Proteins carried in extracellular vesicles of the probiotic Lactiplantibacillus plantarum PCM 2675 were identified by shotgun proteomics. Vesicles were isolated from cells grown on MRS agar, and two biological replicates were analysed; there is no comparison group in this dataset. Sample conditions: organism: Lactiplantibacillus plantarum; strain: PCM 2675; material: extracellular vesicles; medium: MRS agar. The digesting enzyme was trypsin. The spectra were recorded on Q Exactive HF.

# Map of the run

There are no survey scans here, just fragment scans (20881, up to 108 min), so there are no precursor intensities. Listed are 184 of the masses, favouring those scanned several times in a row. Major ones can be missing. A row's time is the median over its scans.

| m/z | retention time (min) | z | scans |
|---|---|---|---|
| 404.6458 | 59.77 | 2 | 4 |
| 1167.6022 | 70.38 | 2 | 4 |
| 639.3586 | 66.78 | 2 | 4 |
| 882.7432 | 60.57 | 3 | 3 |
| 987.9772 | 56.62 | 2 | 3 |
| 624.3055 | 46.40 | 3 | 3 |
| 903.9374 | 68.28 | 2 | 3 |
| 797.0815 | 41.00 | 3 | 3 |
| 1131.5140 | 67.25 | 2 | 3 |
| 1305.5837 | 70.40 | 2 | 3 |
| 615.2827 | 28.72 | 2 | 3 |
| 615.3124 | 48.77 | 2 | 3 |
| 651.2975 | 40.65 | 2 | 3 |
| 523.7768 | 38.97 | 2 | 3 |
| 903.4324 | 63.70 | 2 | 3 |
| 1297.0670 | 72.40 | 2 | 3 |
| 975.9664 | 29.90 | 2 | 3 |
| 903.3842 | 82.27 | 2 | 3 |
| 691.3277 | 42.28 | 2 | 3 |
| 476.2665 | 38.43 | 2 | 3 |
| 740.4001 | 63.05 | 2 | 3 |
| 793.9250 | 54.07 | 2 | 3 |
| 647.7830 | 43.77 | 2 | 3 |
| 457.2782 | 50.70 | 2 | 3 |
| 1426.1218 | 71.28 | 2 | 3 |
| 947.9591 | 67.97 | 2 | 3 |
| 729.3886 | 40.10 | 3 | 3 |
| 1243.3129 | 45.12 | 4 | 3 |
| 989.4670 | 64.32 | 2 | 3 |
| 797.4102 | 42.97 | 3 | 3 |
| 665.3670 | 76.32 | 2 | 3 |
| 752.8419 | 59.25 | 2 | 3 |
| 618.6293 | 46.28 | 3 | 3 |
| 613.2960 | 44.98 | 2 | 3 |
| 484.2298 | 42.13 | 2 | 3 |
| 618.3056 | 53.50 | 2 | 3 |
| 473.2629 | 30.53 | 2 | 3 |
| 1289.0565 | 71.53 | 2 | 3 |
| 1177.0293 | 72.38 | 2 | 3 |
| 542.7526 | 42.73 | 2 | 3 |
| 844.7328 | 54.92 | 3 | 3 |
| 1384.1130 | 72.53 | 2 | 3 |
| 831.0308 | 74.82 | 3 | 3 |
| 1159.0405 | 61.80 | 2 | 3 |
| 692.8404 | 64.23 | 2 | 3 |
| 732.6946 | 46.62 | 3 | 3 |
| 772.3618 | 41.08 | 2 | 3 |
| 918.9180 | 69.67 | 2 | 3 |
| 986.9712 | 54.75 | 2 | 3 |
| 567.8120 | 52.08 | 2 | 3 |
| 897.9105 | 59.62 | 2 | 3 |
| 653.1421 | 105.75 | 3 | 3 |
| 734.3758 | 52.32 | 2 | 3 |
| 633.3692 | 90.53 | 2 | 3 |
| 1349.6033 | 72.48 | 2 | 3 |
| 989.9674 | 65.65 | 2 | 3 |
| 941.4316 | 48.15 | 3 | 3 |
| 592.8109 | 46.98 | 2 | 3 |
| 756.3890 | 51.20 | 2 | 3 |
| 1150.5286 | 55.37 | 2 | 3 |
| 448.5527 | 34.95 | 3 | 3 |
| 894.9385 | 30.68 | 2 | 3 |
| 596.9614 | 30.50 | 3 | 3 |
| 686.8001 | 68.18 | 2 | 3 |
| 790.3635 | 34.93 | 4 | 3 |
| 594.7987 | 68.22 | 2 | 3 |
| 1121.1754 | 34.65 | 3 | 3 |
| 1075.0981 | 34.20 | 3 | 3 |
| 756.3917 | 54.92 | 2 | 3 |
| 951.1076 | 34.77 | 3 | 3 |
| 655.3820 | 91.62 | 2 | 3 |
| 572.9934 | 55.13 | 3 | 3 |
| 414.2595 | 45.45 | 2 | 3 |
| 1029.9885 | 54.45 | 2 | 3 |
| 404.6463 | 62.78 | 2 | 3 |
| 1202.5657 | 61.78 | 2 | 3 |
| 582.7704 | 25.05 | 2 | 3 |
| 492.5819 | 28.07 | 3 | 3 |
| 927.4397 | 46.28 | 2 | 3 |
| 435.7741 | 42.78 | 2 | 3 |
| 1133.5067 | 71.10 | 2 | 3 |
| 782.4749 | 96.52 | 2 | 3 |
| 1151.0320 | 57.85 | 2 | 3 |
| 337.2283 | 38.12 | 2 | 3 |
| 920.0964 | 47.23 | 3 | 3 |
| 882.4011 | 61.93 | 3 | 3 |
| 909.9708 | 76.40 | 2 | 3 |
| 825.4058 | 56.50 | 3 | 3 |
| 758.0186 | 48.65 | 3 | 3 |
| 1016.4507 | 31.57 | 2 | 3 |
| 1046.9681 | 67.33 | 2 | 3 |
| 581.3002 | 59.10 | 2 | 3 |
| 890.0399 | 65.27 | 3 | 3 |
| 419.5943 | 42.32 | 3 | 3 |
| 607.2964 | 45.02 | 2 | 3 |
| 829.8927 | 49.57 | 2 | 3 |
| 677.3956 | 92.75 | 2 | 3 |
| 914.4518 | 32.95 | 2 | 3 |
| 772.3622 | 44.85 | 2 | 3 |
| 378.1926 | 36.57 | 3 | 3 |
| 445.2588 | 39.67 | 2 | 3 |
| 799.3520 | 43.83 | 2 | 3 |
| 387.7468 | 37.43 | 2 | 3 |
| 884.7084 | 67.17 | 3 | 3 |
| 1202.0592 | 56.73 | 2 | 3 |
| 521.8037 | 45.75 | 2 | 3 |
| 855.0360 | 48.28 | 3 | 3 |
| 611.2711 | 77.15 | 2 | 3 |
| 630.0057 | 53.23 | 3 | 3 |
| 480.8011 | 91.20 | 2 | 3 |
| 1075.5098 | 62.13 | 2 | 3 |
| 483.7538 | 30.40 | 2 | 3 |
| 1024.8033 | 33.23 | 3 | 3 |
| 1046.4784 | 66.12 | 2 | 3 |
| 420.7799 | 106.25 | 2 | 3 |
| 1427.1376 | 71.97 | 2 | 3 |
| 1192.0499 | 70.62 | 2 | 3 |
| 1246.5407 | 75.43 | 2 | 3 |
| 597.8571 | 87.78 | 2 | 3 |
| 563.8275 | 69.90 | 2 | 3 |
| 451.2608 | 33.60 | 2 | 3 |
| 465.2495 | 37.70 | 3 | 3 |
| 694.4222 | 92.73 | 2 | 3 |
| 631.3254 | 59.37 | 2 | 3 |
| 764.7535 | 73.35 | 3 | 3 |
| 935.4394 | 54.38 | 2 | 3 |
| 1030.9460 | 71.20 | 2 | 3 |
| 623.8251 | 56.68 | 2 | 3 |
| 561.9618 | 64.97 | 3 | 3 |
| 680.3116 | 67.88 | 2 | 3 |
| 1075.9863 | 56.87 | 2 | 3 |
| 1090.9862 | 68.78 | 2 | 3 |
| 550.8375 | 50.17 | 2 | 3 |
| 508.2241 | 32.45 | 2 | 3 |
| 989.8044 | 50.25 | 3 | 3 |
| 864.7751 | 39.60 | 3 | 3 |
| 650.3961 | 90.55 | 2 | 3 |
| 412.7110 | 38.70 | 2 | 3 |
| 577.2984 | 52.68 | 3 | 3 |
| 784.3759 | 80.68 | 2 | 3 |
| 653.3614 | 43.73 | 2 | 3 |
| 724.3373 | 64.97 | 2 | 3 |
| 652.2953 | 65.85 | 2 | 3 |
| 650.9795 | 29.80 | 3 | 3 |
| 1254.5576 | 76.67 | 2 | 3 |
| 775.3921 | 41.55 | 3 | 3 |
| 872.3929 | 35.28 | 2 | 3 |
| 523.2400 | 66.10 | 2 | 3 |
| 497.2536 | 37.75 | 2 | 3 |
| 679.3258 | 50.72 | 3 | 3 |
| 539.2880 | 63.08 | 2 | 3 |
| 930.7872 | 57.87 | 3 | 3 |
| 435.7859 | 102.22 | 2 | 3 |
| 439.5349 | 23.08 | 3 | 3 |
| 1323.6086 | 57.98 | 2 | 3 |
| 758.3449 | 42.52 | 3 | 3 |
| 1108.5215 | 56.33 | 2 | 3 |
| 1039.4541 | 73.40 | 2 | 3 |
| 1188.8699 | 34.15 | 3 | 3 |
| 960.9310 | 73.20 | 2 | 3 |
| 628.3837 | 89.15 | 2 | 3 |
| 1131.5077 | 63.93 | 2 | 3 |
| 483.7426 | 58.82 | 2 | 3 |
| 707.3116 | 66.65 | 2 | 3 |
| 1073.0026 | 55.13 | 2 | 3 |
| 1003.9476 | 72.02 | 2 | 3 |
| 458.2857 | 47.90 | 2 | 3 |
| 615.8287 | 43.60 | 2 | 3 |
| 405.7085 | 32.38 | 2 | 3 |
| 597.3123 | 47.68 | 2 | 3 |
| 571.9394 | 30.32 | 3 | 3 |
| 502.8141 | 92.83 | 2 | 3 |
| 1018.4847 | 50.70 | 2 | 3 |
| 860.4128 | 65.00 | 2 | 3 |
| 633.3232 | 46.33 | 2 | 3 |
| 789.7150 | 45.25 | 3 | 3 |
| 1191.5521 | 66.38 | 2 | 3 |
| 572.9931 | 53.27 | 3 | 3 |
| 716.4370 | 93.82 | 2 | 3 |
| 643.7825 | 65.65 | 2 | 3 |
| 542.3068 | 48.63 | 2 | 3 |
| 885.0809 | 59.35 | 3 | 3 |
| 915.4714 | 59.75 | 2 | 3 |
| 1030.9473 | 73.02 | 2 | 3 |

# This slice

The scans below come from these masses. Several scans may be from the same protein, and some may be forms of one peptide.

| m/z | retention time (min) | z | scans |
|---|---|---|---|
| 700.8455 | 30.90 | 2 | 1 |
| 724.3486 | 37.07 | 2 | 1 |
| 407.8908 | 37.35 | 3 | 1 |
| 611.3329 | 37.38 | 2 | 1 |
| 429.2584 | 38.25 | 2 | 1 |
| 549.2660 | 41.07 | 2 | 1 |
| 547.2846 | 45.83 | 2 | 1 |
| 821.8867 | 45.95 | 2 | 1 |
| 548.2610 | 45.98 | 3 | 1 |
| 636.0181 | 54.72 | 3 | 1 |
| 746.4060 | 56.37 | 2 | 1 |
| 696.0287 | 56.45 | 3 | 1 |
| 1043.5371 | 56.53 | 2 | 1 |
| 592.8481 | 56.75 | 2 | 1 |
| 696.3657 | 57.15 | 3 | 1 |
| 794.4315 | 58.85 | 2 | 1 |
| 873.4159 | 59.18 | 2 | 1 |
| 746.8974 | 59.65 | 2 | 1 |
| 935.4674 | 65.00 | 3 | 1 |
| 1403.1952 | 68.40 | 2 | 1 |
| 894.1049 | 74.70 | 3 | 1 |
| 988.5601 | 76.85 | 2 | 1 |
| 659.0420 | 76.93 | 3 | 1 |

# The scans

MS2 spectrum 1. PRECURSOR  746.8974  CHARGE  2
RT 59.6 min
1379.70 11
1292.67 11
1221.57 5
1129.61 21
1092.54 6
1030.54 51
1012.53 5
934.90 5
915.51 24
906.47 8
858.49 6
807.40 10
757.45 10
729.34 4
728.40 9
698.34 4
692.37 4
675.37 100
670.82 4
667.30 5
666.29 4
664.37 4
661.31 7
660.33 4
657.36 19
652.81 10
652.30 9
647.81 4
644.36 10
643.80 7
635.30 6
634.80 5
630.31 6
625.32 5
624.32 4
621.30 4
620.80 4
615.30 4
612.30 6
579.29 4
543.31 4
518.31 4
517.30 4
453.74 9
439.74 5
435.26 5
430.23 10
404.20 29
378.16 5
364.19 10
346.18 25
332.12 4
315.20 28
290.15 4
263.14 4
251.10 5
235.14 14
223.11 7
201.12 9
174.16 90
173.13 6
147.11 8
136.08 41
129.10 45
Peak labels:
ion	m/z
y1+ +K	147.11
y3+ +PA	315.20
y4+ +D	430.23
y5+ +I	543.31
y6+ +T	644.36
y7+ +L	757.45
y8+ +T	858.49
y9+ +G	915.51
y10+ +N[Deamidated]	1030.54
y11+ +V	1129.61
y12+ +Y	1292.67
y13+ +S	1379.70
b2+ +IS	201.12
b3+ +Y	364.19
b6+ +VN[Deamidated]G	635.30
y1-H2O+	129.10
y10-H2O+	1012.53
b3-H2O+	346.18
a2+	173.13
int. YVN[Deamidated]	378.16
Imm-Y	136.08
Best hit: ISYVN[Deamidated]GTLTIDPAK
Assignment confidence: 99%
Could also be: none in contention
From: Mucus-binding protein, LPXTG-motif cell wall anchor (lp_1643, F9UP14, Lactiplantibacillus plantarum)

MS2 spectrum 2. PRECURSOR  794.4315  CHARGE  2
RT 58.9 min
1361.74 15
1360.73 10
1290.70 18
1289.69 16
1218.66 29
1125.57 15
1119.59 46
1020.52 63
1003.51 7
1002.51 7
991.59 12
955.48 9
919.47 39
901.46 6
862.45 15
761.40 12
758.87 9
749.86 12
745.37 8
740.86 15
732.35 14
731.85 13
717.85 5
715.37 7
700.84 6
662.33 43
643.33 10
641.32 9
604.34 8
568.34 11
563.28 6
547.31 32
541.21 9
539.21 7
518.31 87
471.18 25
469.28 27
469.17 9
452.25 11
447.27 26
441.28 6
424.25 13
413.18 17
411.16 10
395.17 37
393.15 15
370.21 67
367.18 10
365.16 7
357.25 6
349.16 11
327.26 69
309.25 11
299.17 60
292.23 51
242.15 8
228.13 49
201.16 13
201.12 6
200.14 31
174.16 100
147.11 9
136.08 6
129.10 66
Peak labels:
ion	m/z
y1+ +K	147.11
y5+	547.31
y6+ +N[Deamidated]	662.33
y7+ +V	761.40
y8+ +T	862.45
y9+ +G	919.47
y10+ +T	1020.52
y11+ +V	1119.59
y12+ +V	1218.66
y13+ +A	1289.69
y14+ +A	1360.73
b2+ +NL	228.13
b3+ +A	299.17
b4+ +A	370.21
b5+ +V	469.28
b6+ +V	568.34
y1-H2O+	129.10
y9-H2O+	901.46
y10-H2O+	1002.51
b5-NH3+	452.25
a2+	200.14
a5+	441.28
int. VT	201.12
int. AAV	242.15
y10-H2O+ isotope	1003.51
y13+ isotope	1290.70
y14+ isotope	1361.74
Best hit: NLAAVVTGTVN[Deamidated]GETLK
Assignment confidence: 99%
Could also be: none in contention
From: Mucus-binding protein, LPXTG-motif cell wall anchor (lp_1643, F9UP14, Lactiplantibacillus plantarum)

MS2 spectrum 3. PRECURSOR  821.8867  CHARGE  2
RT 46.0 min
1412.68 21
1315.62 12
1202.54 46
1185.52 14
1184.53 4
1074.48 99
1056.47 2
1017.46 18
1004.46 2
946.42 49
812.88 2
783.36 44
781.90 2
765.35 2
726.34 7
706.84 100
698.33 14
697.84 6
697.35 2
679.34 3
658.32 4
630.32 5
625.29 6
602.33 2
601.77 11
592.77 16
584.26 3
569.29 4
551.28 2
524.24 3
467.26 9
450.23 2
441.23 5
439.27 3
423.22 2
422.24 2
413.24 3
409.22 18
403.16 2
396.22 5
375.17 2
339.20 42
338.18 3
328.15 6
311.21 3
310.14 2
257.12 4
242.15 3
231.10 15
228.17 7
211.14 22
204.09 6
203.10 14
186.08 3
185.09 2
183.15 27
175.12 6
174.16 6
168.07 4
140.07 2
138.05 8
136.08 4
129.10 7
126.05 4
Peak labels:
ion	m/z
y1+ +R	175.12
y2+ +Y	338.18
y3+ +A	409.22
y4+ +D	524.24
y5+ +T	625.29
y6+ +T	726.34
y7+ +G	783.36
y8+ +Y	946.42
y9+ +A	1017.46
y10+ +G	1074.48
y11+ +Q	1202.54
y11++	601.77
y12+ +L	1315.62
y12++	658.32
y13+ +P	1412.68
y13++	706.84
b2+ +TE	231.10
b3+ +P	328.15
b4+ +L	441.23
b5+ +Q	569.29
b7+ +GA	697.35
y7-H2O+	765.35
y10-H2O+	1056.47
y11-H2O+	1184.53
y11-NH3+	1185.52
y11-H2O++	592.77
y13-H2O++	697.84
y13-NH3++	698.33
b3-H2O+	310.14
b4-H2O+	423.22
b5-H2O+	551.28
b7-H2O+	679.34
a2+	203.10
a4+	413.24
parent-H2O++	812.88
int. PL-CO	183.15
int. PL	211.14
int. LQ	242.15
int. QGA	257.12
int. PLQ	339.20
int. PLQG	396.22
int. PLQGA	467.26
int. PLQGAY	630.32
Imm-Y	136.08
Best hit: TEPLQGAYGTTDAYR
Assignment confidence: 99%
Could also be: none in contention
From: Mucus-binding protein, LPXTG-motif cell wall anchor (lp_1643, F9UP14, Lactiplantibacillus plantarum)

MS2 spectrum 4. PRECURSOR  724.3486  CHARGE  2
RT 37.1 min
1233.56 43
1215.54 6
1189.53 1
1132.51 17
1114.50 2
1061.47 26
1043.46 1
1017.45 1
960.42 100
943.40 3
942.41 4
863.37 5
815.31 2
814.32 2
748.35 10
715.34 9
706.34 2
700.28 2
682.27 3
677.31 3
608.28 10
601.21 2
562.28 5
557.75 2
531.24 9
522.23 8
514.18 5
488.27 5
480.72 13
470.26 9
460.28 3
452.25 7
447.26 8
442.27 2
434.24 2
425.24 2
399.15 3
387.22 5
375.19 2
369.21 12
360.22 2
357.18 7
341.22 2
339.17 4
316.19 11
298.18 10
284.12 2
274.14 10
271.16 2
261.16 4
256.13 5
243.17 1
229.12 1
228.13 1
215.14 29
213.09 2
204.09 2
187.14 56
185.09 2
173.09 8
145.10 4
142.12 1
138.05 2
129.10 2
Peak labels:
ion	m/z
y2+ +NK	261.16
y3+ +V	360.22
y4+ +S	447.26
y5+ +D	562.28
y6+ +D	677.31
y7+ +A	748.35
y8+ +D	863.37
y9+ +P	960.42
y9++	480.72
y10+ +T	1061.47
y10++	531.24
y11+ +A	1132.51
y12+ +T	1233.56
b2+ +TI	215.14
b3+ +T	316.19
b4+ +A	387.22
b5+ +T	488.27
y1-H2O+	129.10
y9-H2O+	942.41
y9-NH3+	943.40
y10-H2O+	1043.46
y10-H2O++	522.23
y11-H2O+	1114.50
y11-H2O++	557.75
y12-H2O+	1215.54
y12-H2O++	608.28
b3-H2O+	298.18
b4-H2O+	369.21
b5-H2O+	470.26
a2+	187.14
a5+	460.28
parent-H2O++	715.34
int. TA-CO	145.10
int. TA	173.09
int. PD-CO	185.09
int. PD	213.09
int. TAT-H2O	256.13
int. TAT	274.14
int. PDA	284.12
int. PDAD	399.15
int. PDADD	514.18
int. PDADDS	601.21
Best hit: TITATPDADDSVNK
Assignment confidence: 99%
Could also be: none in contention
From: Mucus-binding protein, LPXTG-motif cell wall anchor (lp_1643, F9UP14, Lactiplantibacillus plantarum)

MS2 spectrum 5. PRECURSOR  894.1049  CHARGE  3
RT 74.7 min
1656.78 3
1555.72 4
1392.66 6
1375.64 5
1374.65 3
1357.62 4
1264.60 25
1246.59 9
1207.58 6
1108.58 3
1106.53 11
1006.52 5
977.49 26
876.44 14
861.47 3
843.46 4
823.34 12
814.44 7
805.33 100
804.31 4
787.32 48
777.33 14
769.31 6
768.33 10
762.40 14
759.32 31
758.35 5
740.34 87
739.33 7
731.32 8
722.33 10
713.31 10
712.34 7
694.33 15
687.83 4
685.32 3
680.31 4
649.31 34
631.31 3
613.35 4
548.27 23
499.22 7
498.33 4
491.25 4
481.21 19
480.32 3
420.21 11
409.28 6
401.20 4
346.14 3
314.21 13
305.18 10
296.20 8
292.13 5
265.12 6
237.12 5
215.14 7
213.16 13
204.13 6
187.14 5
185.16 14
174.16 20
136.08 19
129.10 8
Peak labels:
ion	m/z
y2+ +GK	204.13
y3+ +T	305.18
y4+ +D	420.21
y5+ +A	491.25
y6+ +G	548.27
y7+ +T	649.31
y8+ +L	762.40
y9+ +N	876.44
y10+ +T	977.49
y11+ +E	1106.53
y12+ +T	1207.58
y13+ +G	1264.60
y14+ +Q	1392.66
y15+ +Y	1555.72
y16+ +T	1656.78
b2+ +VL	213.16
b3+ +T	314.21
b5+ +LA	498.33
b6+ +D	613.35
b8+ +FT	861.47
y1-H2O+	129.10
y5-H2O++	237.12
y7-H2O+	631.31
y13-H2O+	1246.59
y14-H2O+	1374.65
y14-NH3+	1375.64
y14-H2O++	687.83
b3-H2O+	296.20
b4-H2O+	409.28
b5-H2O+	480.32
b8-H2O+	843.46
b9-H2O+	1006.52
a2+	185.16
int. LT-CO	187.14
int. LT	215.14
int. TY	265.12
int. YQ	292.13
int. TLAD	401.20
Imm-Y	136.08
Best hit: VLTLADFTYTYQGTETNLTGADTGK
Assignment confidence: 99%
Could also be: none in contention
From: Mucus-binding protein, LPXTG-motif cell wall anchor (lp_1643, F9UP14, Lactiplantibacillus plantarum)

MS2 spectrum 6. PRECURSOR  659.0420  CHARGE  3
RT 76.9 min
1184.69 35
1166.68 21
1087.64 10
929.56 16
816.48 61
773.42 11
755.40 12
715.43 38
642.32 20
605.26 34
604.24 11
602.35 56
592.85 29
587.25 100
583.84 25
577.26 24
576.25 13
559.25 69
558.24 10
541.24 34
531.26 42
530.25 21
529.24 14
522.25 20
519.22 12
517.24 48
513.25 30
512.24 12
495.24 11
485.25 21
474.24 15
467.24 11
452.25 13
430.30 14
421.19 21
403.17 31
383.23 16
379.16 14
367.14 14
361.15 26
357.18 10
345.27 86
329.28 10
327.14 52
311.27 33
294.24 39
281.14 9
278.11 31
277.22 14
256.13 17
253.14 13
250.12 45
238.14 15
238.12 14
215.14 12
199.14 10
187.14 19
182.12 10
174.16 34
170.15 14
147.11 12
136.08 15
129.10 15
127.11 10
Peak labels:
ion	m/z
y1+ +K	147.11
y4+ +IAV	430.30
y6+ +GD	602.35
y7+ +I	715.43
y8+ +T	816.48
y9+ +L	929.56
y11+ +GT	1087.64
y12+ +P	1184.69
y12++	592.85
b2+ +NY	278.11
b3+ +T	379.16
y1-H2O+	129.10
y12-H2O+	1166.68
y12-H2O++	583.84
b3-H2O+	361.15
b4-H2O+	474.24
b7-H2O+	773.42
a2+	250.12
int. PGT-H2O	238.12
int. PGT	256.13
int. GDIA	357.18
Imm-Y	136.08
Best hit: NYTISVIPGTLTIGDIAVK
Assignment confidence: 99%
Could also be: none in contention
From: Mucus-binding protein, LPXTG-motif cell wall anchor (lp_1643, F9UP14, Lactiplantibacillus plantarum)

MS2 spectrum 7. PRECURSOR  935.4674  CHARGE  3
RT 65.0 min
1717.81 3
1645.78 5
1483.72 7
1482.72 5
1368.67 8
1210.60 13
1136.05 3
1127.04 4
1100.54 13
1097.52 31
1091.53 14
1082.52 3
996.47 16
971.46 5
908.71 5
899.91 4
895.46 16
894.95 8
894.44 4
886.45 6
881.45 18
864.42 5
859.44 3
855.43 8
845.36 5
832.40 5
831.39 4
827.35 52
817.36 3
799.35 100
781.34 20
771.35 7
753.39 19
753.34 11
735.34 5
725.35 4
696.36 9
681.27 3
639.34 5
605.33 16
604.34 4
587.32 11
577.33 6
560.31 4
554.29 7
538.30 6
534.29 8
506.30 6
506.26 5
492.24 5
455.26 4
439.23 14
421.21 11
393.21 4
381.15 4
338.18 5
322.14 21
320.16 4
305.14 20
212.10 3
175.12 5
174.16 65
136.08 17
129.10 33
Peak labels:
ion	m/z
y1+ +R	175.12
y2+ +Y	338.18
y3+ +T	439.23
y4+ +V	538.30
y5+ +T	639.34
y6+ +G	696.36
y7+ +G	753.39
y8+ +Q	881.45
y9+ +D	996.47
y10+ +T	1097.52
y11+ +L	1210.60
y13+ +GT	1368.67
y14+ +N	1482.72
y15+ +Y	1645.78
b3+ +TGY	322.14
b4+ +V	421.21
b5+ +L	534.29
b6+ +A	605.33
y8-NH3+	864.42
y21-NH3++	1091.53
y22-NH3++	1127.04
b6-H2O+	587.32
a4+	393.21
a5+	506.30
a6+	577.33
int. GYV	320.16
int. PNTGLA	554.29
Imm-Y	136.08
y14+ isotope	1483.72
Best hit: TGYVLAPNTGLAYNGTLTDQGGTVTYR picked at isotope +1
Assignment confidence: 50%
Could also be: TGYVLAPN[Deamidated]TGLAYNGTLTDQGGTVTYR (prob. 40%); TGYVLAPNTGLAYN[Deamidated]GTLTDQGGTVTYR (prob. 10%)
The extra dalton could be deamidation or an isotope peak.
From: Mucus-binding protein, LPXTG-motif cell wall anchor (lp_1643, F9UP14, Lactiplantibacillus plantarum)

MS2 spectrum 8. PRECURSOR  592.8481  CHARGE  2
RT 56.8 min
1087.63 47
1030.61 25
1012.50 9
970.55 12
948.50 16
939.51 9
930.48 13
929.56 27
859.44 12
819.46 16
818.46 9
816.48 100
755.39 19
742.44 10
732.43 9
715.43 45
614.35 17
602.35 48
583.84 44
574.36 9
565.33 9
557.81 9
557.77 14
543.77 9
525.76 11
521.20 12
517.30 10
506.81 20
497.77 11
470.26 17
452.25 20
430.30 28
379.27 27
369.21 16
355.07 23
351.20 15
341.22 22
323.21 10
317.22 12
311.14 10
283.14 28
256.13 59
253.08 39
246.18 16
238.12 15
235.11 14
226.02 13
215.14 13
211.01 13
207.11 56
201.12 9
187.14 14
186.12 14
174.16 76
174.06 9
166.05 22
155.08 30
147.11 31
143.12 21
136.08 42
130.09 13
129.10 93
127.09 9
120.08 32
Compared with scan 6, the neutral mass is about 790.42 Da lighter. Shared peaks include that scan's y1+, y4+, y6+, y7+, y8+, y9+ and y11+.
Peak labels:
ion	m/z
y1+ +K	147.11
y2+ +V	246.18
y3+ +A	317.22
y4+ +I	430.30
y6+ +GD	602.35
y7+ +I	715.43
y8+ +T	816.48
y9+ +L	929.56
y10+ +T	1030.61
y11+ +G	1087.63
b2+ +PG	155.08
b3+ +T	256.13
b4+ +L	369.21
b5+ +T	470.26
b8+ +IGD	755.39
b10+ +IA	939.51
y1-H2O+	129.10
y1-NH3+	130.09
y10-H2O++	506.81
b3-H2O+	238.12
b4-H2O+	351.20
b5-H2O+	452.25
b6-H2O+	565.33
a2+	127.09
a4+	341.22
parent-H2O++	583.84
int. TL-CO	187.14
int. TL	215.14
Best hit: PGTLTIGDIAVK
Assignment confidence: 99%
Could also be: none in contention
From: Mucus-binding protein, LPXTG-motif cell wall anchor (lp_1643, F9UP14, Lactiplantibacillus plantarum)

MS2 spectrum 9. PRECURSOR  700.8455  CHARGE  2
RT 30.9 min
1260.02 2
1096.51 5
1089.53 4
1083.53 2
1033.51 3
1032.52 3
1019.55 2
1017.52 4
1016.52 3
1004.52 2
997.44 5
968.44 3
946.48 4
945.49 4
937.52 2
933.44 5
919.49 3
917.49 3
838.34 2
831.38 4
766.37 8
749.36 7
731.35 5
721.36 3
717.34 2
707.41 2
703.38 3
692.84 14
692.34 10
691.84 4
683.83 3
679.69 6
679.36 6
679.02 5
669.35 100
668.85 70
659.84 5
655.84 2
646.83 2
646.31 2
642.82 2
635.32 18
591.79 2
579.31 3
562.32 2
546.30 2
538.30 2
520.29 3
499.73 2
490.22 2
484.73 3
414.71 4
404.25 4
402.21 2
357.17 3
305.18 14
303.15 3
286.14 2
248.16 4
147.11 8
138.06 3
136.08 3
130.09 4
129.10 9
Peak labels:
ion	m/z
y1+ +K	147.11
y2+ +T	248.16
y3+ +G	305.18
y4+ +V	404.25
y6+ +SA	562.32
y8+ +GM[Oxidation]	766.37
b4+	520.29
b5+ +N[Deamidated]	635.32
b6+ +G	692.34
b9+ +M[Oxidation]SA	997.44
b10+ +V	1096.51
y1-H2O+	129.10
y1-NH3+	130.09
y11-CH4SO+	1017.52
b2-NH3+	303.15
b3-NH3+	402.21
b9-CH4SO+	933.44
b9-H2O++	490.22
b10-CH4SO+	1032.52
b11-CH4SO+	1089.53
parent-CH4SO++	668.85
parent-H2O++	691.84
Imm-Y	136.08
parent-CH4SO++ isotope	669.35
b10-CH4SO+ isotope	1033.51
Best hit: YRVTN[Deamidated]GM[Oxidation]SAVGTK
Assignment confidence: 99%
Could also be: none in contention
From: Mucus-binding protein, LPXTG-motif cell wall anchor (lp_1643, F9UP14, Lactiplantibacillus plantarum)

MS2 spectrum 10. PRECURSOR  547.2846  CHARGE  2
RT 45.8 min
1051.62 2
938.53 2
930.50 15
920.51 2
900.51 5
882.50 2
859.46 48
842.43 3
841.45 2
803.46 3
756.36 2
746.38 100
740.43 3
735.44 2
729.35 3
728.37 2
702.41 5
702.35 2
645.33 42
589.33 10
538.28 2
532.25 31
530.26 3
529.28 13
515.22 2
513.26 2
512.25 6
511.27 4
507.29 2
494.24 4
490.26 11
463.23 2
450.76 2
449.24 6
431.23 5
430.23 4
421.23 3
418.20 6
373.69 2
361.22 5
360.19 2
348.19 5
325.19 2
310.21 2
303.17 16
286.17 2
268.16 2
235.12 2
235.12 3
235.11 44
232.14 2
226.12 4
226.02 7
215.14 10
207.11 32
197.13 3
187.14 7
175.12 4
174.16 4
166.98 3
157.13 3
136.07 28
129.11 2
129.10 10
Peak labels:
ion	m/z
y1+ +R	175.12
y2+ +G	232.14
y3+ +A	303.17
y4+ +D	418.20
y5+ +N	532.25
y6+ +L	645.33
y7+ +T	746.38
y7++	373.69
y8+ +I	859.46
y8++	430.23
y9+ +A	930.50
b2+ +YA	235.11
b3+ +I	348.19
b4+ +T	449.24
y5-NH3+	515.22
y7-H2O+	728.37
y7-NH3+	729.35
y8-H2O+	841.45
y8-NH3+	842.43
y8-H2O++	421.23
b4-H2O+	431.23
a2+	207.11
parent-H2O++	538.28
int. IT-CO	187.14
int. IT-H2O	197.13
int. IT	215.14
int. AIT-H2O	268.16
int. AIT	286.17
Imm-Y	136.07
Best hit: YAITLNDAGR
Assignment confidence: 99%
Could also be: none in contention
From: Mucus-binding protein, LPXTG-motif cell wall anchor (lp_1643, F9UP14, Lactiplantibacillus plantarum)
Looks chimeric with: KVPQVSTPTLVEVSR (3+, m/z 547.32): y3+ 361.22, y4+ 490.26, y5+ 589.33, y6+ 702.41, b7+ 740.43, y7+ 803.46, y8+ 900.51, b9+ 938.53, b10+ 1051.62

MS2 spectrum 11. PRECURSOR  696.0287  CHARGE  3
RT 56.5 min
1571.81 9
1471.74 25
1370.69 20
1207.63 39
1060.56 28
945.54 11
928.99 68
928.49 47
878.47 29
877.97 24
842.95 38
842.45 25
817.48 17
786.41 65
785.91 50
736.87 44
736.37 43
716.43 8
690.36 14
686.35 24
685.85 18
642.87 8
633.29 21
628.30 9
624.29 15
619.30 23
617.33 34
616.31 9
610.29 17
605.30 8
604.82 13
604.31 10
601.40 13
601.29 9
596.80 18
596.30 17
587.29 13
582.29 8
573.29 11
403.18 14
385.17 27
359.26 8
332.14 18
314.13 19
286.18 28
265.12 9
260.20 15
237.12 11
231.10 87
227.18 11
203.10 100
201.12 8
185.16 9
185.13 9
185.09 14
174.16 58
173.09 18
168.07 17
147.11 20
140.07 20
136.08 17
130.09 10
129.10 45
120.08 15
Peak labels:
ion	m/z
y1+ +K	147.11
y2+ +I	260.20
y3+ +V	359.26
y5+ +NK	601.40
y6+ +D	716.43
y7+ +T	817.48
y8+ +Q	945.54
y9+ +D	1060.56
y10+ +F	1207.63
y10++	604.31
y11+ +Y	1370.69
y11++	685.85
y12+ +T	1471.74
y12++	736.37
y13++ +V	785.91
y14++ +I	842.45
y15++ +A	877.97
y16++ +T	928.49
b2+ +TE	231.10
b3+ +T	332.14
b4+ +A	403.18
y1-H2O+	129.10
y1-NH3+	130.09
b3-H2O+	314.13
b4-H2O+	385.17
a2+	203.10
int. TA	173.09
int. AI	185.13
int. VT	201.12
int. TY-CO	237.12
int. TY	265.12
int. TAI	286.18
Imm-F	120.08
Imm-Y	136.08
y11++ isotope	686.35
y12++ isotope	736.87
y13++ isotope	786.41
y14++ isotope	842.95
y15++ isotope	878.47
y16++ isotope	928.99
Best hit: TETAIVTYFDQTDNKVIK
Assignment confidence: 99%
Could also be: none in contention
From: Mucus-binding protein, LPXTG-motif cell wall anchor (lp_1643, F9UP14, Lactiplantibacillus plantarum)

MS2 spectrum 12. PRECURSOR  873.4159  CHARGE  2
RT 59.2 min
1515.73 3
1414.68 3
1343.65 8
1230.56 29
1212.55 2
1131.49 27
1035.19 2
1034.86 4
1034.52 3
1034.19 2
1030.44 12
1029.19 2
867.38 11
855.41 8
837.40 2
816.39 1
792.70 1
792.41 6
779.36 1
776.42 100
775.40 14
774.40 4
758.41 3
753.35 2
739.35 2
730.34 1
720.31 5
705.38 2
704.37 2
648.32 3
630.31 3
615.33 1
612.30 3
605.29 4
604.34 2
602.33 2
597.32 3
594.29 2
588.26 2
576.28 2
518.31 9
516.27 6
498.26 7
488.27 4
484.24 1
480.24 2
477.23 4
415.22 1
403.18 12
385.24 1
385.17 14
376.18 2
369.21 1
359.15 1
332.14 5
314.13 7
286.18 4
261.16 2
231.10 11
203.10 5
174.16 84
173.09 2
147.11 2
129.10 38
Relative to scan 11, the neutral mass is about 340.25 Da lighter. Recurring here: that scan's b2+, b3+, b4+ and y1+. Moved by the same mass: scan 11's y5+ to 261.16 (y2+ here), y6+ to 376.18 (y3+ here), y7+ to 477.23 (y4+ here), y8+ to 605.29 (y5+ here), y9+ to 720.31 (y6+ here).
Peak labels:
ion	m/z
y1+ +K	147.11
y2+ +N	261.16
y3+ +D	376.18
y4+ +T	477.23
y5+ +Q	605.29
y6+ +D	720.31
y7+ +F	867.38
y8+ +Y	1030.44
y9+ +T	1131.49
y10+ +V	1230.56
y11+ +I	1343.65
y12+ +A	1414.68
y13+ +T	1515.73
b2+ +TE	231.10
b3+ +T	332.14
b4+ +A	403.18
b5+ +I	516.27
b6+ +V	615.33
y1-H2O+	129.10
y3-NH3+	359.15
y5-NH3+	588.26
y10-H2O+	1212.55
b3-H2O+	314.13
b4-H2O+	385.17
b5-H2O+	498.26
b6-H2O+	597.32
a2+	203.10
a5+	488.27
int. TAI	286.18
int. TAIV	385.24
int. ETAI	415.22
Best hit: TETAIVTYFDQTDNK
Assignment confidence: 99%
Could also be: none in contention
From: Mucus-binding protein, LPXTG-motif cell wall anchor (lp_1643, F9UP14, Lactiplantibacillus plantarum)

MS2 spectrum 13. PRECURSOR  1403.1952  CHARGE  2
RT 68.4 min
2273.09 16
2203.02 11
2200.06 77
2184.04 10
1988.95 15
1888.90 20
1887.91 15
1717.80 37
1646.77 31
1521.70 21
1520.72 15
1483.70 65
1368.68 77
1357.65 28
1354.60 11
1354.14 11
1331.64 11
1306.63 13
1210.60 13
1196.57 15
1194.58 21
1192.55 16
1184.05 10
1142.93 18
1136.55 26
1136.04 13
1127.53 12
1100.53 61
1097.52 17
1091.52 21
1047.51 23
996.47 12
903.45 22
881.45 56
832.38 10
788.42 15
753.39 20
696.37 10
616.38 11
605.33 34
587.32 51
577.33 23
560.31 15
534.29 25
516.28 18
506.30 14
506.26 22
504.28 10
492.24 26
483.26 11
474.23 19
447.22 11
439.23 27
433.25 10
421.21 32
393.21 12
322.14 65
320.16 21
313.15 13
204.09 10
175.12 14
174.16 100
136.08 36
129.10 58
Peak labels:
ion	m/z
y1+ +R	175.12
y3+ +TY	439.23
y6+ +GTV	696.37
y7+ +G	753.39
y8+ +Q	881.45
y9+ +D	996.47
y10+ +T	1097.52
y11+ +L	1210.60
y13+ +GT	1368.68
y14+ +N[Deamidated]	1483.70
y15+ +Y	1646.77
y16+ +A	1717.80
y18+ +GL	1887.91
y19+ +T	1988.95
y21+ +PN	2200.06
y21++	1100.53
y22++ +A	1136.04
b3+ +TGY	322.14
b4+ +V	421.21
b5+ +L	534.29
b6+ +A	605.33
y21-H2O++	1091.52
y22-NH3++	1127.53
b5-H2O+	516.28
b6-H2O+	587.32
a4+	393.21
a5+	506.30
a6+	577.33
int. PNT	313.15
int. GYV	320.16
int. GYVL	433.25
int. PNTGL	483.26
Imm-Y	136.08
y22++ isotope	1136.55
y18+ isotope	1888.90
Best hit: TGYVLAPNTGLAYN[Deamidated]GTLTDQGGTVTYR picked at isotope +1
Assignment confidence: 90%
Could also be: none in contention
From: Mucus-binding protein, LPXTG-motif cell wall anchor (lp_1643, F9UP14, Lactiplantibacillus plantarum)

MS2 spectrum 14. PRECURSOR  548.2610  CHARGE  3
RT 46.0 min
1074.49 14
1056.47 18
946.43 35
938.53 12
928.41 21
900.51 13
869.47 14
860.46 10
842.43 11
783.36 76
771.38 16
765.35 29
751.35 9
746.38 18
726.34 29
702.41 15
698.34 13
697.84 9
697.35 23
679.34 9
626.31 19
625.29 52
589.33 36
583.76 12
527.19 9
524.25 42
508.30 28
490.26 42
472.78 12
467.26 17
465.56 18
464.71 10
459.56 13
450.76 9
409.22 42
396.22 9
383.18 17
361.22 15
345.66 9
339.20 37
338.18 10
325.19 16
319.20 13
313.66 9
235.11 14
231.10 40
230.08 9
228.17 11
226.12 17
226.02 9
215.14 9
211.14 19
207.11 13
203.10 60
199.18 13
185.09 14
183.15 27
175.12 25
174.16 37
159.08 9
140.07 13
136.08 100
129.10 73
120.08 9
Same neutral mass as scan 3, in a different charge state and at about the same time. Shared peaks include scan 3's y2+, y3+, y4+, y5+, y6+, y7+, y8+ and y10+.
Peak labels:
ion	m/z
y1+ +R	175.12
y2+ +Y	338.18
y3+ +A	409.22
y4+ +D	524.25
y5+ +T	625.29
y6+ +T	726.34
y7+ +G	783.36
y8+ +Y	946.43
y10+ +GA	1074.49
b2+ +TE	231.10
b6+	626.31
b7+ +A	697.35
y7-H2O+	765.35
y7-H2O++	383.18
y8-H2O+	928.41
y8-H2O++	464.71
y10-H2O+	1056.47
y13-H2O++	697.84
b7-H2O+	679.34
a2+	203.10
int. GT	159.08
int. PL-CO	183.15
int. AY-CO	207.11
int. PL	211.14
int. AY	235.11
int. PLQ	339.20
int. PLQG	396.22
int. PLQGA	467.26
Imm-Y	136.08
y13-H2O++ isotope	698.34
Best hit: TEPLQGAYGTTDAYR
Assignment confidence: 99%
Could also be: none in contention
From: Mucus-binding protein, LPXTG-motif cell wall anchor (lp_1643, F9UP14, Lactiplantibacillus plantarum)
Looks chimeric with: KVPQVSTPTLVEVSR (3+, m/z 547.32): b2+ 228.17, y3+ 361.22, y4+ 490.26, y5+ 589.33, y6+ 702.41, y8+ 900.51, b9+ 938.53

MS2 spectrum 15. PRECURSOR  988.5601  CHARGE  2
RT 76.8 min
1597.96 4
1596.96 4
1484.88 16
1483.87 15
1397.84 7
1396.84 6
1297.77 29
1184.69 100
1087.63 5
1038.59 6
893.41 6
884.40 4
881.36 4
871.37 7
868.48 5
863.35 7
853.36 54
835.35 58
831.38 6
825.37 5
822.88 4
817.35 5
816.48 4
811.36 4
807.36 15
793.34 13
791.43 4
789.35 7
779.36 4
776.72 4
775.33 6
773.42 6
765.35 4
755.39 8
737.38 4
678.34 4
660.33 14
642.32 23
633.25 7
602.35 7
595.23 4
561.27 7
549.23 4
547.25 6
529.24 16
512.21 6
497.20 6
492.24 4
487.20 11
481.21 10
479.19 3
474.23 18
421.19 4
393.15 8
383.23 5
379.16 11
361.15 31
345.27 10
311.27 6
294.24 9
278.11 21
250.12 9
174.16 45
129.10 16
Peak labels:
ion	m/z
y6+	602.35
y8+ +TI	816.48
y11+ +GTL	1087.63
y12+ +P	1184.69
y13+ +I	1297.77
y14+ +V	1396.84
y15+ +S	1483.87
y16+ +I	1596.96
b2+ +NY	278.11
b3+ +T	379.16
b4+ +I	492.24
b6+ +SV	678.34
b7+ +I	791.43
y1-H2O+	129.10
b3-H2O+	361.15
b4-H2O+	474.23
b5-H2O+	561.27
b6-H2O+	660.33
b7-H2O+	773.42
a2+	250.12
y14+ isotope	1397.84
y15+ isotope	1484.88
y16+ isotope	1597.96
Best hit: NYTISVIPGTLTIGDIAVK picked at isotope +1
Assignment confidence: 99%
Could also be: none in contention
From: Mucus-binding protein, LPXTG-motif cell wall anchor (lp_1643, F9UP14, Lactiplantibacillus plantarum)

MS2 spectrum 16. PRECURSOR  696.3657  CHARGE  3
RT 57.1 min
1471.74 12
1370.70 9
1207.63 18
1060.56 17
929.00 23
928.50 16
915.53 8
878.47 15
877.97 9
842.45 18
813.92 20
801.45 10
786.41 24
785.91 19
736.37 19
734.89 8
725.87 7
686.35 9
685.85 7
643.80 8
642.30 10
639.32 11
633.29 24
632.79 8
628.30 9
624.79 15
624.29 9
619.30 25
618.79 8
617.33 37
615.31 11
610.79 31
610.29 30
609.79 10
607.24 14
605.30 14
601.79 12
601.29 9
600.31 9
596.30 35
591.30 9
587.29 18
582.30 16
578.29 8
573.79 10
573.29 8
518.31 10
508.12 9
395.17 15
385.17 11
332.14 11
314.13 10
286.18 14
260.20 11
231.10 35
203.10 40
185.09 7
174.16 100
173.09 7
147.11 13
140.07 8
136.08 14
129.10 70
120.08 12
Peak labels:
ion	m/z
y1+ +K	147.11
y2+ +I	260.20
y9+	1060.56
y10+ +F	1207.63
y11+ +Y	1370.70
y11++	685.85
y12+ +T	1471.74
y12++	736.37
y13++ +V	785.91
y14++ +I	842.45
y15++ +A	877.97
y16++ +T	928.50
b2+ +TE	231.10
b3+ +T	332.14
y1-H2O+	129.10
b3-H2O+	314.13
b4-H2O+	385.17
a2+	203.10
int. TAI	286.18
Imm-F	120.08
Imm-Y	136.08
y11++ isotope	686.35
y13++ isotope	786.41
y15++ isotope	878.47
y16++ isotope	929.00
Best hit: TETAIVTYFDQTDNKVIK picked at isotope +1
Assignment confidence: 99%
Could also be: none in contention
From: Mucus-binding protein, LPXTG-motif cell wall anchor (lp_1643, F9UP14, Lactiplantibacillus plantarum)

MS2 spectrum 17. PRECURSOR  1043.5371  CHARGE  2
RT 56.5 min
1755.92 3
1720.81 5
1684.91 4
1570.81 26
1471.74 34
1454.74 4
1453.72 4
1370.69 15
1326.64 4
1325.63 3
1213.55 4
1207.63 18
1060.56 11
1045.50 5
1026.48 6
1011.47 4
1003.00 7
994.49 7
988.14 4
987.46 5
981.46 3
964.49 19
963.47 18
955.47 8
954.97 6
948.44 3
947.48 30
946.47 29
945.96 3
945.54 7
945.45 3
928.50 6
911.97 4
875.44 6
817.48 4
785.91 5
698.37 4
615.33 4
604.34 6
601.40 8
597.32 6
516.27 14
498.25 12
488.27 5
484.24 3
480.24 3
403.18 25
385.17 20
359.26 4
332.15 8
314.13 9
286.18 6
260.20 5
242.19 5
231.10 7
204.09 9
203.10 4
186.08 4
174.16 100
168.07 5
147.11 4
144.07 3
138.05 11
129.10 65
Same neutral mass as scan 11, at another charge and at about the same time. Shared peaks include scan 11's y7+, y8+, y9+, y10+, y11+, y12+, y13++ and y16++.
Peak labels:
ion	m/z
y1+ +K	147.11
y2+ +I	260.20
y3+ +V	359.26
y5+ +NK	601.40
y7+ +TD	817.48
y8+ +Q	945.54
y9+ +D	1060.56
y10+ +F	1207.63
y11+ +Y	1370.69
y12+ +T	1471.74
y13+ +V	1570.81
y13++	785.91
y16++ +TAI	928.50
b2+ +TE	231.10
b3+ +T	332.15
b4+ +A	403.18
b5+ +I	516.27
b6+ +V	615.33
y1-H2O+	129.10
y2-H2O+	242.19
y12-H2O+	1453.72
b3-H2O+	314.13
b4-H2O+	385.17
b5-H2O+	498.25
b6-H2O+	597.32
b7-H2O+	698.37
a2+	203.10
a5+	488.27
int. TAI	286.18
y12-H2O+ isotope	1454.74
Best hit: TETAIVTYFDQTDNKVIK
Assignment confidence: 99%
Could also be: none in contention
From: Mucus-binding protein, LPXTG-motif cell wall anchor (lp_1643, F9UP14, Lactiplantibacillus plantarum)

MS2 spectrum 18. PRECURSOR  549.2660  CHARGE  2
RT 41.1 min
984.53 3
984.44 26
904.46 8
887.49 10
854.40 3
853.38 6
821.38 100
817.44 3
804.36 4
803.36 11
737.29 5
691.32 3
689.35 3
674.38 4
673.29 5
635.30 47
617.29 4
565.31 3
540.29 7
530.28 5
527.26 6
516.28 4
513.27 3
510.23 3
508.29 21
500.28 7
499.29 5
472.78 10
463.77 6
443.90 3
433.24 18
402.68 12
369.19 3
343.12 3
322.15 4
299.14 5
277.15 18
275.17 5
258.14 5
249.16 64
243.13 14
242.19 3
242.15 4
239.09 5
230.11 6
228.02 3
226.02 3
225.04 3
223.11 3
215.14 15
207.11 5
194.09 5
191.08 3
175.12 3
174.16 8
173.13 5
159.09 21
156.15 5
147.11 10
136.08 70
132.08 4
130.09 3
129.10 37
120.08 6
Peak labels:
ion	m/z
y1+ +K	147.11
y2+ +Q	275.17
y4+ +GT	433.24
y6+ +SD	635.30
y7+ +W	821.38
y8+ +Y	984.44
b2+ +IY	277.15
y1-H2O+	129.10
y1-NH3+	130.09
y2-NH3+	258.14
y6-H2O+	617.29
y7-H2O+	803.36
y7-NH3+	804.36
y7-NH3++	402.68
a2+	249.16
int. TQ	230.11
Imm-Y	136.08
Imm-W	159.09
Best hit: IYWSDGTQK
Assignment confidence: 95%
Could also be: none in contention
From: Mucus-binding protein, LPXTG-motif cell wall anchor (lp_1643, F9UP14, Lactiplantibacillus plantarum)

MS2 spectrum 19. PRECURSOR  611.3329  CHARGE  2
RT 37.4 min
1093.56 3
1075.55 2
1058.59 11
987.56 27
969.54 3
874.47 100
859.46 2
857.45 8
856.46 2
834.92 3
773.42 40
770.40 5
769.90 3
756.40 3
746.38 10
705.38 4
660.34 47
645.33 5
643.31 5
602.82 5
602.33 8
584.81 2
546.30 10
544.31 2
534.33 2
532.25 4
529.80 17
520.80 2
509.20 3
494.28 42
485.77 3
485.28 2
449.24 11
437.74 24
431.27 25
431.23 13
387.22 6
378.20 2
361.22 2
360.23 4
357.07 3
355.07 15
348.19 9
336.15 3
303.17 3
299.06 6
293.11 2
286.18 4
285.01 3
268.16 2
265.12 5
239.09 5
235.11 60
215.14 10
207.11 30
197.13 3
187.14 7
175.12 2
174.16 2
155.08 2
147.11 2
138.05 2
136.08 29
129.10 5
Compared with scan 10, this peptide measures about 128.10 Da heavier. Recurring here: that scan's b2+, b3+ and b4+. Shifted by that mass: scan 10's y2+ to 360.23 (y3+ here), y3+ to 431.27 (y4+ here), y4+ to 546.30 (y5+ here), y5+ to 660.34 (y6+ here), y6+ to 773.42 (y7+ here).
Peak labels:
ion	m/z
y1+ +K	147.11
y3+ +GR	360.23
y4+ +A	431.27
y5+ +D	546.30
y6+ +N	660.34
y7+ +L	773.42
y7++	387.22
y8+ +T	874.47
y8++	437.74
y9+ +I	987.56
y9++	494.28
y10+ +A	1058.59
y10++	529.80
b2+ +YA	235.11
b3+ +I	348.19
b4+ +T	449.24
b10+	1075.55
y1-H2O+	129.10
y6-NH3+	643.31
y7-NH3+	756.40
y8-H2O+	856.46
y8-NH3+	857.45
y9-H2O+	969.54
y9-H2O++	485.28
y9-NH3++	485.77
y10-H2O++	520.80
b4-H2O+	431.23
b5-H2O+	544.31
a2+	207.11
parent-H2O++	602.33
parent-NH3++	602.82
int. IT-CO	187.14
int. IT-H2O	197.13
int. IT	215.14
int. AIT-H2O	268.16
int. AIT	286.18
Imm-Y	136.08
Best hit: YAITLNDAGRK
Assignment confidence: 99%
Could also be: none in contention
From: Mucus-binding protein, LPXTG-motif cell wall anchor (lp_1643, F9UP14, Lactiplantibacillus plantarum)

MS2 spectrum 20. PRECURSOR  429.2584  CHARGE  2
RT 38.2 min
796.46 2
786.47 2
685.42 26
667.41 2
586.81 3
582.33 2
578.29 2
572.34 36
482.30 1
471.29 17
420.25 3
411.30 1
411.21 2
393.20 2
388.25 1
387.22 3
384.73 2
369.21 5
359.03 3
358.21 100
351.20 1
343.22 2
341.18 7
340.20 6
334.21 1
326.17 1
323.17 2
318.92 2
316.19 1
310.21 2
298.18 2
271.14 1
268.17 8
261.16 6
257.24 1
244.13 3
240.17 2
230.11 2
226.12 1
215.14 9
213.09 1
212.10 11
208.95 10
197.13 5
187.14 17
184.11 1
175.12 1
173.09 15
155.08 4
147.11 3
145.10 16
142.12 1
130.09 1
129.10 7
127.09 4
Peak labels:
ion	m/z
y1+ +K	147.11
y2+ +N	261.16
y3+ +P	358.21
y4+ +I	471.29
y5+ +T	572.34
y6+ +I	685.42
y6++	343.22
y7+ +T	786.47
b2+ +AT	173.09
b4+ +IT	387.22
y1-H2O+	129.10
y1-NH3+	130.09
y2-NH3+	244.13
y3-H2O+	340.20
y3-NH3+	341.18
y6-H2O+	667.41
y6-H2O++	334.21
y7-H2O++	384.73
b2-H2O+	155.08
b3-H2O+	268.17
b4-H2O+	369.21
b5-H2O+	482.30
a2+	145.10
parent-H2O++	420.25
int. PN-CO	184.11
int. TI-CO	187.14
int. TI-H2O	197.13
int. PN	212.10
int. TI	215.14
int. TIT-H2O	298.18
int. TIT	316.19
Best hit: ATITIPNK
Assignment confidence: 99%
Could also be: none in contention
From: Mucus-binding protein, LPXTG-motif cell wall anchor (lp_1643, F9UP14, Lactiplantibacillus plantarum)

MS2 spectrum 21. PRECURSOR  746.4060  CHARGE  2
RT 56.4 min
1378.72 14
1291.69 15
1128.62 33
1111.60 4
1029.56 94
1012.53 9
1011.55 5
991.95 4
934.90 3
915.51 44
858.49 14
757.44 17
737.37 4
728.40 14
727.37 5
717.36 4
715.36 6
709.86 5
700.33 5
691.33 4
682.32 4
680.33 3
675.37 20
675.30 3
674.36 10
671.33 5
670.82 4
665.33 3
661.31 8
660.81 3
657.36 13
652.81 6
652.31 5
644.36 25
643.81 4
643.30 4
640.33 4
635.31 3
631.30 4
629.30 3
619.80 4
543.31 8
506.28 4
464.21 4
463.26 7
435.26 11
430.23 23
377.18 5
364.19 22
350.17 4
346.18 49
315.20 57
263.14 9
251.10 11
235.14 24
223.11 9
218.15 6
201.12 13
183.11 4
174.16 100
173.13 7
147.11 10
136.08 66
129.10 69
Against scan 1, the neutral mass is about 0.98 Da lighter. Shared peaks include scan 1's y1+, y3+, y4+, y5+, y6+, y7+, y8+ and y9+. Shifted by that mass: that scan's y10+ to 1029.56, y11+ to 1128.62, y12+ to 1291.69, y13+ to 1378.72.
Peak labels:
ion	m/z
y1+ +K	147.11
y2+ +A	218.15
y3+ +P	315.20
y4+ +D	430.23
y5+ +I	543.31
y6+ +T	644.36
y7+ +L	757.44
y8+ +T	858.49
y9+ +G	915.51
y10+ +N	1029.56
y11+ +V	1128.62
y12+ +Y	1291.69
y13+ +S	1378.72
b2+ +IS	201.12
b3+ +Y	364.19
b4+ +V	463.26
y1-H2O+	129.10
y10-H2O+	1011.55
y10-NH3+	1012.53
y10-H2O++	506.28
y11-NH3+	1111.60
b2-H2O+	183.11
b3-H2O+	346.18
b7-H2O+	717.36
a2+	173.13
a4+	435.26
int. SY-CO	223.11
int. YV-CO	235.14
int. SY	251.10
int. YV	263.14
int. SYV	350.17
int. YVN	377.18
int. SYVN	464.21
Imm-Y	136.08
Best hit: ISYVNGTLTIDPAK
Assignment confidence: 99%
Could also be: none in contention
From: Mucus-binding protein, LPXTG-motif cell wall anchor (lp_1643, F9UP14, Lactiplantibacillus plantarum)

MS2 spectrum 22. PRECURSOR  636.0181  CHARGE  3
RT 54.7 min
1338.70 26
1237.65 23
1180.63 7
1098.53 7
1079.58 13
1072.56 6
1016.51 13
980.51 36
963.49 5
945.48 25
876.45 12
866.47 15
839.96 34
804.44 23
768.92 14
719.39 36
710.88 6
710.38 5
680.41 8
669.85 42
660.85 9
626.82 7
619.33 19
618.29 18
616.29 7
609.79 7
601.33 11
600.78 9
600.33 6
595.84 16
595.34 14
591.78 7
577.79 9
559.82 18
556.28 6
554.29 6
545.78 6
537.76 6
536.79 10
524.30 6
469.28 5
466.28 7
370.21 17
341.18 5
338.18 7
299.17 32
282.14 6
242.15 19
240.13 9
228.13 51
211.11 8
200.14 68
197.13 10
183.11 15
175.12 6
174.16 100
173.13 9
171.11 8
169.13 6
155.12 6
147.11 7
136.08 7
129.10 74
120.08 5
Relative to scan 2, this peptide measures about 318.18 Da heavier. Shared peaks include scan 2's b2+, b3+, b4+ and b5+. Shifted by that mass: that scan's y6+ to 980.51 (y8+ here), y7+ to 1079.58 (y9+ here), y8+ to 1180.63 (y10+ here), y9+ to 1237.65 (y11+ here), y10+ to 1338.70 (y12+ here).
Peak labels:
ion	m/z
y1+ +R	175.12
y2+ +Y	338.18
y3+ +K	466.28
y5+ +TL	680.41
y7+ +GE	866.47
y8+ +N	980.51
y9+ +V	1079.58
y10+ +T	1180.63
y11+ +G	1237.65
y11++	619.33
y12+ +T	1338.70
y12++	669.85
y13++ +V	719.39
y14++ +V	768.92
y15++ +A	804.44
y16++ +A	839.96
b2+ +NL	228.13
b3+ +A	299.17
b4+ +A	370.21
b5+ +V	469.28
y8-NH3+	963.49
y12-H2O++	660.85
y13-H2O++	710.38
y13-NH3++	710.88
b2-NH3+	211.11
b3-NH3+	282.14
a2+	200.14
int. AV	171.11
int. AAV	242.15
Imm-Y	136.08
Best hit: NLAAVVTGTVNGETLKYR
Assignment confidence: 99%
Could also be: none in contention
From: Mucus-binding protein, LPXTG-motif cell wall anchor (lp_1643, F9UP14, Lactiplantibacillus plantarum)

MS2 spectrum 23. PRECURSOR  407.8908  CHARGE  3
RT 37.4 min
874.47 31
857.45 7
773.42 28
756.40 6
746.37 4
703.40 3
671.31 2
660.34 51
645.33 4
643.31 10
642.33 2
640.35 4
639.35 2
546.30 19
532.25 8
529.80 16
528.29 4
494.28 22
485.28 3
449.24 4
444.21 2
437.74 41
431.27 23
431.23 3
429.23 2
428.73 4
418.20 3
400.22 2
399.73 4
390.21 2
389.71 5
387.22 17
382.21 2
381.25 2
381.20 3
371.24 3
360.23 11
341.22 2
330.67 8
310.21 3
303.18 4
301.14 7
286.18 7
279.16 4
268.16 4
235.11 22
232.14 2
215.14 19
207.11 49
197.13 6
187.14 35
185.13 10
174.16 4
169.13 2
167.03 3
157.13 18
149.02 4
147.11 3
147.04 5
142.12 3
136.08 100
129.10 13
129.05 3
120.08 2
Same neutral mass as scan 19, at another charge and at about the same time. Shared peaks include scan 19's y5+, y6+, y7+, y7++, y8+, y8++, y9++ and y10++.
Peak labels:
ion	m/z
y1+ +K	147.11
y3+ +GR	360.23
y4+ +A	431.27
y5+ +D	546.30
y6+ +N	660.34
y6++	330.67
y7+ +L	773.42
y7++	387.22
y8+ +T	874.47
y8++	437.74
y9++ +I	494.28
y10++ +A	529.80
b2+ +YA	235.11
b4+ +IT	449.24
y1-H2O+	129.10
y5-H2O+	528.29
y6-H2O+	642.33
y6-NH3+	643.31
y7-NH3+	756.40
y8-NH3+	857.45
y8-H2O++	428.73
y8-NH3++	429.23
y9-H2O++	485.28
b4-H2O+	431.23
a2+	207.11
int. AI-CO	157.13
int. AI	185.13
int. IT-CO	187.14
int. IT-H2O	197.13
int. IT	215.14
int. AIT-H2O	268.16
int. AIT	286.18
int. TLND	444.21
Imm-Y	136.08
Best hit: YAITLNDAGRK
Assignment confidence: 99%
Could also be: none in contention
From: Mucus-binding protein, LPXTG-motif cell wall anchor (lp_1643, F9UP14, Lactiplantibacillus plantarum)

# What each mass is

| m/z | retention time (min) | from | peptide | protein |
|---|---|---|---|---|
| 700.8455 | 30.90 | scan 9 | YRVTN[Deamidated]GM[Oxidation]SAVGTK | Mucus-binding protein, LPXTG-motif cell wall anchor (F9UP14) |
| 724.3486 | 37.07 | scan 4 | TITATPDADDSVNK | Mucus-binding protein, LPXTG-motif cell wall anchor (F9UP14) |
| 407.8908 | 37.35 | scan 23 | YAITLNDAGRK | Mucus-binding protein, LPXTG-motif cell wall anchor (F9UP14) |
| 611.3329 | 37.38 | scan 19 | YAITLNDAGRK | Mucus-binding protein, LPXTG-motif cell wall anchor (F9UP14) |
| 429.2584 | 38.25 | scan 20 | ATITIPNK | Mucus-binding protein, LPXTG-motif cell wall anchor (F9UP14) |
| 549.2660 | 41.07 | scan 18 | IYWSDGTQK | Mucus-binding protein, LPXTG-motif cell wall anchor (F9UP14) |
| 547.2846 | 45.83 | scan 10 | YAITLNDAGR | Mucus-binding protein, LPXTG-motif cell wall anchor (F9UP14) |
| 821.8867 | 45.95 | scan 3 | TEPLQGAYGTTDAYR | Mucus-binding protein, LPXTG-motif cell wall anchor (F9UP14) |
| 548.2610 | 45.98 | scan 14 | TEPLQGAYGTTDAYR | Mucus-binding protein, LPXTG-motif cell wall anchor (F9UP14) |
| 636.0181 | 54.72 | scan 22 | NLAAVVTGTVNGETLKYR | Mucus-binding protein, LPXTG-motif cell wall anchor (F9UP14) |
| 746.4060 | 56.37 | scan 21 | ISYVNGTLTIDPAK | Mucus-binding protein, LPXTG-motif cell wall anchor (F9UP14) |
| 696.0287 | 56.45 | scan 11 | TETAIVTYFDQTDNKVIK | Mucus-binding protein, LPXTG-motif cell wall anchor (F9UP14) |
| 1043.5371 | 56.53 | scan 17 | TETAIVTYFDQTDNKVIK | Mucus-binding protein, LPXTG-motif cell wall anchor (F9UP14) |
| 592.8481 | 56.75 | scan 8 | PGTLTIGDIAVK | Mucus-binding protein, LPXTG-motif cell wall anchor (F9UP14) |
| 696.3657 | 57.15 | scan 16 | TETAIVTYFDQTDNKVIK picked at isotope +1 | Mucus-binding protein, LPXTG-motif cell wall anchor (F9UP14) |
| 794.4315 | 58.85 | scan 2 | NLAAVVTGTVN[Deamidated]GETLK | Mucus-binding protein, LPXTG-motif cell wall anchor (F9UP14) |
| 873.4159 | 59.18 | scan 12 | TETAIVTYFDQTDNK | Mucus-binding protein, LPXTG-motif cell wall anchor (F9UP14) |
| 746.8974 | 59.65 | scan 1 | ISYVN[Deamidated]GTLTIDPAK | Mucus-binding protein, LPXTG-motif cell wall anchor (F9UP14) |
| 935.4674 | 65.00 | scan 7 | TGYVLAPNTGLAYNGTLTDQGGTVTYR picked at isotope +1 (uncertain) | Mucus-binding protein, LPXTG-motif cell wall anchor (F9UP14) |
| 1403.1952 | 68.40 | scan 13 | TGYVLAPNTGLAYN[Deamidated]GTLTDQGGTVTYR picked at isotope +1 | Mucus-binding protein, LPXTG-motif cell wall anchor (F9UP14) |
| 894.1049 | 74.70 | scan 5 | VLTLADFTYTYQGTETNLTGADTGK | Mucus-binding protein, LPXTG-motif cell wall anchor (F9UP14) |
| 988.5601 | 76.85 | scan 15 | NYTISVIPGTLTIGDIAVK picked at isotope +1 | Mucus-binding protein, LPXTG-motif cell wall anchor (F9UP14) |
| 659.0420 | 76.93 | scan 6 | NYTISVIPGTLTIGDIAVK | Mucus-binding protein, LPXTG-motif cell wall anchor (F9UP14) |

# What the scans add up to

- Scans 1, 2, 3, 4, 5, 6, 7, 8, 9, 10, 11, 12, 13, 14, 15, 16, 17, 18, 19, 20, 21, 22 and 23: 16 peptides of Mucus-binding protein, LPXTG-motif cell wall anchor (lp_1643, F9UP14, Lactiplantibacillus plantarum). These scans cover residues 488-523, 699-791, 835-861 and 866-898 of its 2219 residues.